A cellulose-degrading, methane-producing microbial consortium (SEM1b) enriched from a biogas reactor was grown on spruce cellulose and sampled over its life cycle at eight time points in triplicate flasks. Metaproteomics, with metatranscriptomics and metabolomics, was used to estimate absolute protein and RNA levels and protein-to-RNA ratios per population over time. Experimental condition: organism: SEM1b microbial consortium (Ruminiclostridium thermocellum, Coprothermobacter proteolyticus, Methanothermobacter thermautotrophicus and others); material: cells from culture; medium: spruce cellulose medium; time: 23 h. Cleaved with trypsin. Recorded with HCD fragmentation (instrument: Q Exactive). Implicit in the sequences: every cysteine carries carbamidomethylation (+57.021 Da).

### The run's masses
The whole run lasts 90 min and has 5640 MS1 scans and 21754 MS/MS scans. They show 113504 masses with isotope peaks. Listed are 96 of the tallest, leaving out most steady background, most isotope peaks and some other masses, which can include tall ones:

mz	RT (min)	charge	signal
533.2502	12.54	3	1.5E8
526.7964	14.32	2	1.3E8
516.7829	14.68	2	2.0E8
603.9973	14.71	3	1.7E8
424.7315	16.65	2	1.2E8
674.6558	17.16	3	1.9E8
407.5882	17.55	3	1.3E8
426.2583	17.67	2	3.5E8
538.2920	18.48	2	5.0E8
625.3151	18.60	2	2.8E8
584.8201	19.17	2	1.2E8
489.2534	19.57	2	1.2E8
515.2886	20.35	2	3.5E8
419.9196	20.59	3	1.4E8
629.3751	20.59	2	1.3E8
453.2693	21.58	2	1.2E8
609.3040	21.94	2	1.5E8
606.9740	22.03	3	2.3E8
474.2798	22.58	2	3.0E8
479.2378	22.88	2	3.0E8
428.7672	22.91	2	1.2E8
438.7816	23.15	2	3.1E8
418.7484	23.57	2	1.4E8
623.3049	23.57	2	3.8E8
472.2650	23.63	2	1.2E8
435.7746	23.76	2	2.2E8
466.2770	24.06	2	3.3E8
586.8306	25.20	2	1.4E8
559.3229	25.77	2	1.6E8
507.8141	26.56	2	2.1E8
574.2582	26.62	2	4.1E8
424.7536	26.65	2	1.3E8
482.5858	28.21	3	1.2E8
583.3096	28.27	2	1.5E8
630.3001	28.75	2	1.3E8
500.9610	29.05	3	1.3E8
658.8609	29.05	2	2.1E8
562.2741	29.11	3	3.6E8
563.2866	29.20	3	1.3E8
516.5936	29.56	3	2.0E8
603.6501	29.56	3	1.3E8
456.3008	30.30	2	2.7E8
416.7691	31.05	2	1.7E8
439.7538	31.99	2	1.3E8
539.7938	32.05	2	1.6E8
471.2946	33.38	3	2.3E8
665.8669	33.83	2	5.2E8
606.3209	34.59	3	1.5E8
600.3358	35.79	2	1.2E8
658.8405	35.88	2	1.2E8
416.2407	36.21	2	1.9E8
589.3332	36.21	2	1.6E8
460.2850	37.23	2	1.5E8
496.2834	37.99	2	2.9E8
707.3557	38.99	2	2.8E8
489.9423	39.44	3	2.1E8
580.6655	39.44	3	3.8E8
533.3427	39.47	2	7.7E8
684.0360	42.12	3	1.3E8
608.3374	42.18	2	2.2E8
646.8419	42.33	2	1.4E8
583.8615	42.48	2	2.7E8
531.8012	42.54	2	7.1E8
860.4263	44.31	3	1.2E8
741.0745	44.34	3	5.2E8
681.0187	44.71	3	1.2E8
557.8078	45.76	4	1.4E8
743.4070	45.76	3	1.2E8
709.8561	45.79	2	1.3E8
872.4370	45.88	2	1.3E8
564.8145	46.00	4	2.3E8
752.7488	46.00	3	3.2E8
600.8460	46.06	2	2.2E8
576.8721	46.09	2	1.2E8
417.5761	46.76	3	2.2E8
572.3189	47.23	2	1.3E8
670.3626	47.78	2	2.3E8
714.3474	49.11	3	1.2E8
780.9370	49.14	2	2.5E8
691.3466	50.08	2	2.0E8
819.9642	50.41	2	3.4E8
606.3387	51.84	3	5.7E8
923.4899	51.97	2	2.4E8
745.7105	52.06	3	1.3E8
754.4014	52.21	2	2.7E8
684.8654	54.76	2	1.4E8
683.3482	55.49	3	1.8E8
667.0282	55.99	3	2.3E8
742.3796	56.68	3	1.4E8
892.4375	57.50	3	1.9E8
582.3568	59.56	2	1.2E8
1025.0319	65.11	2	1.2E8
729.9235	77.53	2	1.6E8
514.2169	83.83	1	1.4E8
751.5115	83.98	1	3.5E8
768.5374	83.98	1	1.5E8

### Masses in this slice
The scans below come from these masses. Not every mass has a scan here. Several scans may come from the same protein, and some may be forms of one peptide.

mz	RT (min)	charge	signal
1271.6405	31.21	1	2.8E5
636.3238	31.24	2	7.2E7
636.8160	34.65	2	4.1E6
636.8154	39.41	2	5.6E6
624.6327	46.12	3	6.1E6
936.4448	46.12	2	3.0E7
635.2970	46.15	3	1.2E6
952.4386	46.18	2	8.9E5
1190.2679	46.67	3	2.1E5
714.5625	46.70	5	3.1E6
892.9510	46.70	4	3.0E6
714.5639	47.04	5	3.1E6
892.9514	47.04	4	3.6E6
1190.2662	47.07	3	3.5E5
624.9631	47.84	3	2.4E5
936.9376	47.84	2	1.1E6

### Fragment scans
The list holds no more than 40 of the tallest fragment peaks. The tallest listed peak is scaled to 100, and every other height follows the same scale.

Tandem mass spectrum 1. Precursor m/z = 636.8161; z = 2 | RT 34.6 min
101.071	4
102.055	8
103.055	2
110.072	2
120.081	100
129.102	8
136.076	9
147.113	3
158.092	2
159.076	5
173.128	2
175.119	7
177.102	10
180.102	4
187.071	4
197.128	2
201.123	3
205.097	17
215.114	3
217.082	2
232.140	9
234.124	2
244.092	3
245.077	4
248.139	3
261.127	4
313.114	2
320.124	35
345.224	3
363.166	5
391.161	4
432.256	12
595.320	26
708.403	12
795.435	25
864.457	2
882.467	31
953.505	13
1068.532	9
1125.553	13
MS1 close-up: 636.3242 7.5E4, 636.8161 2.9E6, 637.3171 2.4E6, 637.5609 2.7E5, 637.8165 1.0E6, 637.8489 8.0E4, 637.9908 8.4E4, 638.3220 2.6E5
Interpreted peaks:
175.12 y1 +R
232.14 y2 +G
345.22 y3 +I
432.26 y4 +S
595.32 y5 +Y
708.40 y6 +I
795.44 y7 +S
882.47 y8 +S
953.51 y9 +A
1068.53 y10 +N(+0.98)
1125.55 y11 +G
205.10 b2 +FG
320.12 b3 +N(+0.98)
391.16 b4 +A
158.09 y1-NH3
215.11 y2-NH3
864.46 y8-H2O
177.10 a2
363.17 a4
159.08 int. AS
173.13 int. SI-CO
187.07 int. N(+0.98)A
201.12 int. SI
244.09 int. GN(+0.98)A
120.08 F immonium
136.08 Y immonium
Putative peptide: FGN(+0.98)ASSIYSIGR, secure
Protein: Cysteine desulfurase IscS (iscS, A3DDC6, Acetivibrio thermocellus)

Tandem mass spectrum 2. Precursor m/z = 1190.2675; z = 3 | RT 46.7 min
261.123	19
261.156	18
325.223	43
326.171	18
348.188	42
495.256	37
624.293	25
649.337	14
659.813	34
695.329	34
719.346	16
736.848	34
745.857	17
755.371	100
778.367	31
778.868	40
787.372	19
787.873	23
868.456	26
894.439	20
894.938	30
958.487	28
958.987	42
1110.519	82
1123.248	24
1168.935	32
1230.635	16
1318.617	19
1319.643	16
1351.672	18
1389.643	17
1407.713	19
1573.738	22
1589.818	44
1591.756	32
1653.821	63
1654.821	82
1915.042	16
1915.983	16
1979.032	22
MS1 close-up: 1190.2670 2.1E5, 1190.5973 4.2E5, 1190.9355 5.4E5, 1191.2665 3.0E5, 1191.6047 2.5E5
Interpreted peaks:
261.16 y2 +NK
348.19 y3 +S
495.26 y4 +F
755.37 y6 +PY
868.46 y7 +L
1653.82 y14
719.35 b6
1110.52 b9 +YLD
624.29 b10++ +H
1318.62 b11 +A
659.81 b11++
1389.64 b12 +A
695.33 b12++
745.86 b13++ +T
1591.76 b14 +T
894.44 b16++ +PV
958.49 b17++ +K
1407.71 b25++
1654.82 b29++
1589.82 y14-CH4SO
736.85 b13-H2O++
1573.74 b14-H2O
787.37 b14-H2O++
1168.94 p-CH4SO+++
261.12 int. PY
325.22 int. PVK
326.17 int. PEV
787.87 b14-H2O++ 13C
894.94 b16++ 13C
958.99 b17++ 13C
Putative peptide: SDNRFVYLDHAATTPVKPEVLEAM(+15.99)LPYFSNK, probable
Protein: Cysteine desulfurase IscS (iscS, A3DDC6, Acetivibrio thermocellus)

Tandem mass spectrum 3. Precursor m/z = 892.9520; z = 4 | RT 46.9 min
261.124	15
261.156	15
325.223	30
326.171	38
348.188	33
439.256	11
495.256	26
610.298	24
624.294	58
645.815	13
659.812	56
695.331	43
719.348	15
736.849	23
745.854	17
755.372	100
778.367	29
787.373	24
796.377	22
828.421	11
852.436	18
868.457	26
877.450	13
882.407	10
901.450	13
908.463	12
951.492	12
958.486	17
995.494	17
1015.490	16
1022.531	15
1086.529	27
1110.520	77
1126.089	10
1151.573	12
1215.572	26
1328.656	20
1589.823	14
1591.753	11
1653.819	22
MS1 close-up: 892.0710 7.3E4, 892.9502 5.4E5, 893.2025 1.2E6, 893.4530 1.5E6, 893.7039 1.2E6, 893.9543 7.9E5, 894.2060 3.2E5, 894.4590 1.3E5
Same neutral mass as scan 2, in a different charge state and at about the same time. The peaks in common include that scan's b14, b17++, y2, y3, y4, y6, y7 and y14.
Interpreted peaks:
261.16 y2 +NK
348.19 y3 +S
495.26 y4 +F
755.37 y6 +PY
868.46 y7 +L
1015.49 y8 +M(+15.99)
1086.53 y9 +A
1215.57 y10 +E
1328.66 y11 +L
1653.82 y14 +PEV
1126.09 y20++
719.35 b6
882.41 b7 +Y
995.49 b8 +L
1110.52 b9 +D
624.29 b10++ +H
659.81 b11++ +A
695.33 b12++ +A
745.85 b13++ +T
1591.75 b14 +T
796.38 b14++
958.49 b17++ +PVK
828.42 b22+++
951.49 y8-CH4SO
1022.53 y9-CH4SO
1151.57 y10-CH4SO
1589.82 y14-CH4SO
736.85 b13-H2O++
787.37 b14-H2O++
261.12 int. PY
325.22 int. PVK
326.17 int. PEV
439.26 int. PEVL
Putative peptide: SDNRFVYLDHAATTPVKPEVLEAM(+15.99)LPYFSNK, secure
Protein: Cysteine desulfurase IscS (iscS, A3DDC6, Acetivibrio thermocellus)

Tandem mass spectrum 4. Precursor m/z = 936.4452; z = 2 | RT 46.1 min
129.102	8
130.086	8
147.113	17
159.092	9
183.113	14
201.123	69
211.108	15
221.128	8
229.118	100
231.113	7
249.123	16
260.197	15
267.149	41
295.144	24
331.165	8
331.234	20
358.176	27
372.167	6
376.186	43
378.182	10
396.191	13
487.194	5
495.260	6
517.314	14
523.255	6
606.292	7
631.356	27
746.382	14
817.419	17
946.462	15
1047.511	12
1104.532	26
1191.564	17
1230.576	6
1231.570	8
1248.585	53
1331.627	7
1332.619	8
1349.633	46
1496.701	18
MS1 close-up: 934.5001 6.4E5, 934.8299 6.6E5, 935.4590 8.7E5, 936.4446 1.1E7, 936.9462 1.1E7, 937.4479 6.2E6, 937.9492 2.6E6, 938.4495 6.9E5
Interpreted peaks:
147.11 y1 +K
260.20 y2 +I
331.23 y3 +A
517.31 y4 +W
631.36 y5 +N
746.38 y6 +D
817.42 y7 +A
946.46 y8 +E
1047.51 y9 +T
1104.53 y10 +G
1191.56 y11 +S
1248.59 y12 +G
1349.63 y13 +T
1496.70 y14 +F
229.12 b2 +EV
376.19 b3 +F
523.26 b4 +F
129.10 y1-H2O
130.09 y1-NH3
1230.58 y12-H2O
1331.63 y13-H2O
211.11 b2-H2O
358.18 b3-H2O
606.29 b5-H2O
201.12 a2
495.26 a4
221.13 int. FT-CO
231.11 int. FT-H2O
249.12 int. FT
267.15 int. FF-CO
295.14 int. FF
372.17 int. NWA
378.18 int. FFT-H2O
396.19 int. FFT
487.19 int. ADNW
159.09 W immonium
1231.57 y12-H2O 13C
1332.62 y13-H2O 13C
Putative peptide: EVFFTGSGTEADNWAIK, secure
Protein: Cysteine desulfurase IscS (iscS, A3DDC6, Acetivibrio thermocellus)

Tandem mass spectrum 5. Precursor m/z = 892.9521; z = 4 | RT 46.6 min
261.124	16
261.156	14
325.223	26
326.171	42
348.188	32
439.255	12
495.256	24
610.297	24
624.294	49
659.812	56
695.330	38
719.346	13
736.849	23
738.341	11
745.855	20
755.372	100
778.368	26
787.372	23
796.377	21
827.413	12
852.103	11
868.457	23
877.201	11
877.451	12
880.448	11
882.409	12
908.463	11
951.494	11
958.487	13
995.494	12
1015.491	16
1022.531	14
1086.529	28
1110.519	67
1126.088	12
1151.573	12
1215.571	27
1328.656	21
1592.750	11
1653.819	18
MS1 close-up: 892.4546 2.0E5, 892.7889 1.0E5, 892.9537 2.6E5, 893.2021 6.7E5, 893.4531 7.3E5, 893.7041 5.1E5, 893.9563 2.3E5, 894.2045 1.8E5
The same precursor as scan 3 and at about the same time. Recurring here: scan 3's y6, y7, y8, y9, y10, y11, y14 and y20++.
Interpreted peaks:
261.16 y2 +NK
348.19 y3 +S
495.26 y4 +F
755.37 y6 +PY
868.46 y7 +L
1015.49 y8 +M(+15.99)
1086.53 y9 +A
1215.57 y10 +E
1328.66 y11 +L
1653.82 y14 +PEV
827.41 y14++
1126.09 y20++
719.35 b6
882.41 b7 +Y
995.49 b8 +L
1110.52 b9 +D
624.29 b10++ +H
659.81 b11++ +A
695.33 b12++ +A
745.86 b13++ +T
796.38 b14++ +T
958.49 b17++ +PVK
852.10 b23+++
738.34 y6-NH3
951.49 y8-CH4SO
1022.53 y9-CH4SO
1151.57 y10-CH4SO
736.85 b13-H2O++
787.37 b14-H2O++
261.12 int. PY
325.22 int. PVK
326.17 int. PEV
439.26 int. PEVL
Putative peptide: SDNRFVYLDHAATTPVKPEVLEAM(+15.99)LPYFSNK, secure
Protein: Cysteine desulfurase IscS (iscS, A3DDC6, Acetivibrio thermocellus)

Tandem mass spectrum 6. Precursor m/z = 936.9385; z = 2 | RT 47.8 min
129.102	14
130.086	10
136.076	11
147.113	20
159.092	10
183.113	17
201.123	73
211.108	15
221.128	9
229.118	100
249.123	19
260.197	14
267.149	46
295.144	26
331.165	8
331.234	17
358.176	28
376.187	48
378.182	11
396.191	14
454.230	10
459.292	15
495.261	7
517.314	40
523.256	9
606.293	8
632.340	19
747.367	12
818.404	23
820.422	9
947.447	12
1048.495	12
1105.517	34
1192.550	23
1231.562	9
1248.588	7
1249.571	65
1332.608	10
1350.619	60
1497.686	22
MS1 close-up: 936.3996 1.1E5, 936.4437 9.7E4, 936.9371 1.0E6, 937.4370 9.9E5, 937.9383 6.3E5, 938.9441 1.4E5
Compared with scan 4, this peptide measures about 0.99 Da heavier. Recurring here: that scan's b2, b3, b4, y1, y2, y3 and y4. Moved by the same mass: that scan's y5 to 632.34, y6 to 747.37, y7 to 818.40, y8 to 947.45, y9 to 1048.50.
Interpreted peaks:
147.11 y1 +K
260.20 y2 +I
331.23 y3 +A
517.31 y4 +W
632.34 y5 +N(+0.98)
747.37 y6 +D
818.40 y7 +A
947.45 y8 +E
1048.50 y9 +T
1105.52 y10 +G
1192.55 y11 +S
1249.57 y12 +G
1350.62 y13 +T
1497.69 y14 +F
229.12 b2 +EV
376.19 b3 +F
523.26 b4 +F
129.10 y1-H2O
130.09 y1-NH3
1231.56 y12-H2O
1332.61 y13-H2O
211.11 b2-H2O
358.18 b3-H2O
606.29 b5-H2O
201.12 a2
495.26 a4
221.13 int. FT-CO
249.12 int. FT
267.15 int. FF-CO
295.14 int. FF
378.18 int. FFT-H2O
396.19 int. FFT
159.09 W immonium
Putative peptide: EVFFTGSGTEADN(+0.98)WAIK, secure
Protein: Cysteine desulfurase IscS (iscS, A3DDC6, Acetivibrio thermocellus)

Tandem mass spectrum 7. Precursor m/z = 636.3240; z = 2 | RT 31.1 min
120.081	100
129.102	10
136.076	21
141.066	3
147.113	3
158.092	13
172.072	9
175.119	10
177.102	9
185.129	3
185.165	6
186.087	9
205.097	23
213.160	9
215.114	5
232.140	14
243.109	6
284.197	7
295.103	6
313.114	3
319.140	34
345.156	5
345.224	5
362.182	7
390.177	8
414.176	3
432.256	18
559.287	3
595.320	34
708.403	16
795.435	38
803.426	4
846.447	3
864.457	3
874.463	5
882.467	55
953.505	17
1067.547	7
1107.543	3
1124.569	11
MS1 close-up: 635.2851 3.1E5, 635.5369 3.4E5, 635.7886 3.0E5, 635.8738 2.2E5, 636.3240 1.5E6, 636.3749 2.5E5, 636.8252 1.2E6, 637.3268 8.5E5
Compared with scan 1, this peptide measures about 0.98 Da lighter. Shared peaks include scan 1's y2, y3, y4, y5, y6, y7, y8 and y9. Moved by the same mass: scan 1's b3 to 319.14, b4 to 390.18, y10 to 1067.55, y11 to 1124.57.
Interpreted peaks:
175.12 y1 +R
232.14 y2 +G
345.22 y3 +I
432.26 y4 +S
595.32 y5 +Y
708.40 y6 +I
795.44 y7 +S
882.47 y8 +S
953.51 y9 +A
1067.55 y10 +N
1124.57 y11 +G
205.10 b2 +FG
319.14 b3 +N
390.18 b4 +A
158.09 y1-NH3
215.11 y2-NH3
864.46 y8-H2O
1107.54 y11-NH3
177.10 a2
362.18 a4
172.07 int. GN
186.09 int. NA
243.11 int. GNA
120.08 F immonium
136.08 Y immonium
Putative peptide: FGNASSIYSIGR, secure
Protein: Cysteine desulfurase IscS (iscS, A3DDC6, Acetivibrio thermocellus)

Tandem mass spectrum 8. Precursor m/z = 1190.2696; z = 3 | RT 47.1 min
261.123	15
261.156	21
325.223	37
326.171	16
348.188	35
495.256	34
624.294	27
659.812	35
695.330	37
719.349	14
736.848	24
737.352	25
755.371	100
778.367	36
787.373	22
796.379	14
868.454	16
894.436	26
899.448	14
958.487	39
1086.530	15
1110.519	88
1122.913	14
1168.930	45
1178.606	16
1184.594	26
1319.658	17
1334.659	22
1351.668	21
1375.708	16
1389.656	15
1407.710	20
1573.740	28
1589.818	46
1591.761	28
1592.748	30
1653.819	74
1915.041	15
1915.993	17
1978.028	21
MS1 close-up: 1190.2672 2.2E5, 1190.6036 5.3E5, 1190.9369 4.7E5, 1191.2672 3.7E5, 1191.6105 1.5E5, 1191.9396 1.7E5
The same precursor as scan 2 and at about the same time. Recurring here: that scan's b17++, b25++, y2, y3, y4, y6, y7 and y14.
Interpreted peaks:
261.16 y2 +NK
348.19 y3 +S
495.26 y4 +F
755.37 y6 +PY
868.45 y7 +L
1086.53 y9 +AM(+15.99)
1653.82 y14
1978.03 y17 +PVK
1122.91 y29+++
719.35 b6
1110.52 b9 +YLD
624.29 b10++ +H
659.81 b11++ +A
1389.66 b12 +A
695.33 b12++
1591.76 b14 +TT
796.38 b14++
894.44 b16++ +PV
958.49 b17++ +K
1407.71 b25++
1589.82 y14-CH4SO
736.85 b13-H2O++
1573.74 b14-H2O
787.37 b14-H2O++
1168.93 p-CH4SO+++
1184.59 p-NH3+++
261.12 int. PY
325.22 int. PVK
326.17 int. PEV
737.35 b13-H2O++ 13C
Putative peptide: SDNRFVYLDHAATTPVKPEVLEAM(+15.99)LPYFSNK, probable
Protein: Cysteine desulfurase IscS (iscS, A3DDC6, Acetivibrio thermocellus)

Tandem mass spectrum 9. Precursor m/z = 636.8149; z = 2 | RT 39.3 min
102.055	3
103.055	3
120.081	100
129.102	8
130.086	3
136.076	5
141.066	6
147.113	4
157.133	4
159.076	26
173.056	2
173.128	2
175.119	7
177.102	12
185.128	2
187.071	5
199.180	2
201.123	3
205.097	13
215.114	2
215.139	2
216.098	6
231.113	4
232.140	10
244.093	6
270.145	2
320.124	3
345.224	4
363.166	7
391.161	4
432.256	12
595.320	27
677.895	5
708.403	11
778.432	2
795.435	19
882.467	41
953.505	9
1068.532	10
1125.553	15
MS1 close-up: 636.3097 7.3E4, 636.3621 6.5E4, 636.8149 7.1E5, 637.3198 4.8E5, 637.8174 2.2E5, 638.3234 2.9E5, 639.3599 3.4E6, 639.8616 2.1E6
Same precursor as scan 1, but 5 min later. The peaks in common include that scan's y4, y5, y6, y7, y8, y9, y10 and y11.
Interpreted peaks:
175.12 y1 +R
232.14 y2 +G
345.22 y3 +I
432.26 y4 +S
595.32 y5 +Y
708.40 y6 +I
795.44 y7 +S
882.47 y8 +S
953.51 y9 +A
1068.53 y10 +N(+0.98)
1125.55 y11 +G
205.10 b2 +FG
320.12 b3 +N(+0.98)
391.16 b4 +A
215.11 y2-NH3
177.10 a2
363.17 a4
141.07 int. AS-H2O
159.08 int. AS
173.06 int. GN(+0.98)
173.13 int. SI-CO
187.07 int. N(+0.98)A
201.12 int. SI
244.09 int. GN(+0.98)A
120.08 F immonium
136.08 Y immonium
Putative peptide: FGN(+0.98)ASSIYSIGR, secure
Protein: Cysteine desulfurase IscS (iscS, A3DDC6, Acetivibrio thermocellus)

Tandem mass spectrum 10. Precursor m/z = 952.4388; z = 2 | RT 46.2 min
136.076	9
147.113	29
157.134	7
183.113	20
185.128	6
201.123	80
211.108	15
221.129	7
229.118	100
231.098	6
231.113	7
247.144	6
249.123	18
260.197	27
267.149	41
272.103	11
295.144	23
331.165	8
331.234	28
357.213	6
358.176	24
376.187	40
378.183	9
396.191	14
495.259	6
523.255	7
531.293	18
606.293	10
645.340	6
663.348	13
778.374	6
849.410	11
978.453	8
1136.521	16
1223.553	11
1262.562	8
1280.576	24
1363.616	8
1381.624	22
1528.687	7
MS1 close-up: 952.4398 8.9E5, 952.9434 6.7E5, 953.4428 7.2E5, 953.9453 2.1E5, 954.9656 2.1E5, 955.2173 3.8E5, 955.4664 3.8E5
Compared with scan 4, this peptide measures about 31.99 Da heavier. Recurring here: that scan's b2, b3, b4, y1, y2 and y3. Moved by the same mass: that scan's y5 to 663.35, y6 to 778.37, y7 to 849.41, y8 to 978.45, y10 to 1136.52.
Interpreted peaks:
147.11 y1 +K
260.20 y2 +I
331.23 y3 +A
663.35 y5 +NW(+31.99)
778.37 y6 +D
849.41 y7 +A
978.45 y8 +E
1136.52 y10 +GT
1223.55 y11 +S
1280.58 y12 +G
1381.62 y13 +T
1528.69 y14 +F
229.12 b2 +EV
376.19 b3 +F
523.26 b4 +F
531.29 y4-H2O
1262.56 y12-H2O
1363.62 y13-H2O
211.11 b2-H2O
358.18 b3-H2O
606.29 b5-H2O
201.12 a2
495.26 a4
157.13 int. AI-CO
185.13 int. AI
221.13 int. FT-CO
231.10 int. TE
231.11 int. FT-H2O
247.14 int. VF
249.12 int. FT
267.15 int. FF-CO
295.14 int. FF
378.18 int. FFT-H2O
396.19 int. FFT
Putative peptide: EVFFTGSGTEADNW(+31.99)AIK, probable
Protein: Cysteine desulfurase IscS (iscS, A3DDC6, Acetivibrio thermocellus)

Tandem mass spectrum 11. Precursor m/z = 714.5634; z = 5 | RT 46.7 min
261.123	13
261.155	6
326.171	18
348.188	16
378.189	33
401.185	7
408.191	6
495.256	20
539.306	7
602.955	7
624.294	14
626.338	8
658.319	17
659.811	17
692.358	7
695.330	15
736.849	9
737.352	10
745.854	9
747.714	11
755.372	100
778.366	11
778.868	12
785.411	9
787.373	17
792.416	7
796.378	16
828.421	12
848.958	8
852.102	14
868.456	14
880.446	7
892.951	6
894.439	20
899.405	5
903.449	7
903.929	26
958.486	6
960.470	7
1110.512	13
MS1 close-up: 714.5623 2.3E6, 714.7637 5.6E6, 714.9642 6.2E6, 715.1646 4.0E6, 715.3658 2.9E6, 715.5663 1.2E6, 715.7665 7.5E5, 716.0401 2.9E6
The same neutral mass as scan 2, in a different charge state and at about the same time. Shared peaks include that scan's b13++, b16++, b17++, y2, y3, y4, y6 and y7.
Interpreted peaks:
261.16 y2 +NK
348.19 y3 +S
495.26 y4 +F
658.32 y5 +Y
755.37 y6 +P
378.19 y6++
868.46 y7 +L
1110.51 b9
624.29 b10++ +H
659.81 b11++ +A
695.33 b12++ +A
745.85 b13++ +T
796.38 b14++ +T
894.44 b16++ +PV
958.49 b17++ +K
747.71 b20+++ +PEV
785.41 b21+++ +L
828.42 b22+++ +E
852.10 b23+++ +A
736.85 b13-H2O++
787.37 b14-H2O++
892.95 p++++
261.12 int. PY
326.17 int. PEV
408.19 int. PYF
737.35 b13-H2O++ 13C
Putative peptide: SDNRFVYLDHAATTPVKPEVLEAM(+15.99)LPYFSNK, secure
Protein: Cysteine desulfurase IscS (iscS, A3DDC6, Acetivibrio thermocellus)

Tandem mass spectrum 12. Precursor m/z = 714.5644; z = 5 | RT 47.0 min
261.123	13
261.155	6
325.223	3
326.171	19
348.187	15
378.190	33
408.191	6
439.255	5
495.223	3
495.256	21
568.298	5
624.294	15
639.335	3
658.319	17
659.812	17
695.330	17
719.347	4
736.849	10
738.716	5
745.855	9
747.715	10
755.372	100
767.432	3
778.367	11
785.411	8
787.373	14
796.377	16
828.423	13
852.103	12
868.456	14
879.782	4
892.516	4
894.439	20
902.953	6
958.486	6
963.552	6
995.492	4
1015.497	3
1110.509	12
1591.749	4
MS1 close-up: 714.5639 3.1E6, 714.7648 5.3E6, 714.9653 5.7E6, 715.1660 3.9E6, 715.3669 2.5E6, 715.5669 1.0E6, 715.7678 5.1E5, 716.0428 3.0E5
Same neutral mass as scan 8, at another charge and at about the same time. Shared peaks include scan 8's b14++, b16++, b17++, y2, y3, y4, y6 and y7.
Interpreted peaks:
261.16 y2 +NK
348.19 y3 +S
495.26 y4 +F
658.32 y5 +Y
755.37 y6 +P
378.19 y6++
868.46 y7 +L
1015.50 y8 +M(+15.99)
719.35 b6
995.49 b8 +YL
624.29 b10++ +DH
659.81 b11++ +A
695.33 b12++ +A
745.86 b13++ +T
1591.75 b14 +T
796.38 b14++
894.44 b16++ +PV
958.49 b17++ +K
747.72 b20+++ +PEV
785.41 b21+++ +L
828.42 b22+++ +E
852.10 b23+++ +A
736.85 b13-H2O++
787.37 b14-H2O++
261.12 int. PY
325.22 int. PVK
326.17 int. PEV
408.19 int. PYF
439.26 int. PEVL
495.22 int. PYFS
568.30 int. PEVLE
639.34 int. PEVLEA
Putative peptide: SDNRFVYLDHAATTPVKPEVLEAM(+15.99)LPYFSNK, secure
Protein: Cysteine desulfurase IscS (iscS, A3DDC6, Acetivibrio thermocellus)

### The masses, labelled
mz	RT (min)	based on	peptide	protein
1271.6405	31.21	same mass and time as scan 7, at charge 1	FGNASSIYSIGR	iscS
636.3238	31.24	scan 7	FGNASSIYSIGR	iscS
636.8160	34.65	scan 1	FGN(+0.98)ASSIYSIGR	iscS
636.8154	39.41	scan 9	FGN(+0.98)ASSIYSIGR	iscS
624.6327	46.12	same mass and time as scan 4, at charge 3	EVFFTGSGTEADNWAIK	iscS
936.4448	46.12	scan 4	EVFFTGSGTEADNWAIK	iscS
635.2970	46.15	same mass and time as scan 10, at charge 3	EVFFTGSGTEADNW(+31.99)AIK	iscS
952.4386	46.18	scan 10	EVFFTGSGTEADNW(+31.99)AIK	iscS
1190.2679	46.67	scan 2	SDNRFVYLDHAATTPVKPEVLEAM(+15.99)LPYFSNK	iscS
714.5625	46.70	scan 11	SDNRFVYLDHAATTPVKPEVLEAM(+15.99)LPYFSNK	iscS
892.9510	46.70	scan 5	SDNRFVYLDHAATTPVKPEVLEAM(+15.99)LPYFSNK	iscS
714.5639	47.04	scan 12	SDNRFVYLDHAATTPVKPEVLEAM(+15.99)LPYFSNK	iscS
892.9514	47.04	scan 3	SDNRFVYLDHAATTPVKPEVLEAM(+15.99)LPYFSNK	iscS
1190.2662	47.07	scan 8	SDNRFVYLDHAATTPVKPEVLEAM(+15.99)LPYFSNK	iscS
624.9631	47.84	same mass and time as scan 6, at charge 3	EVFFTGSGTEADN(+0.98)WAIK	iscS
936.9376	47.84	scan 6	EVFFTGSGTEADN(+0.98)WAIK	iscS

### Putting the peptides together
- Scans 1, 2, 3, 4, 5, 6, 7, 8, 9, 10, 11 and 12: 3 peptides of Cysteine desulfurase IscS (iscS, A3DDC6, Acetivibrio thermocellus). These scans cover residues 2-44 and 67-83 of its 394 residues.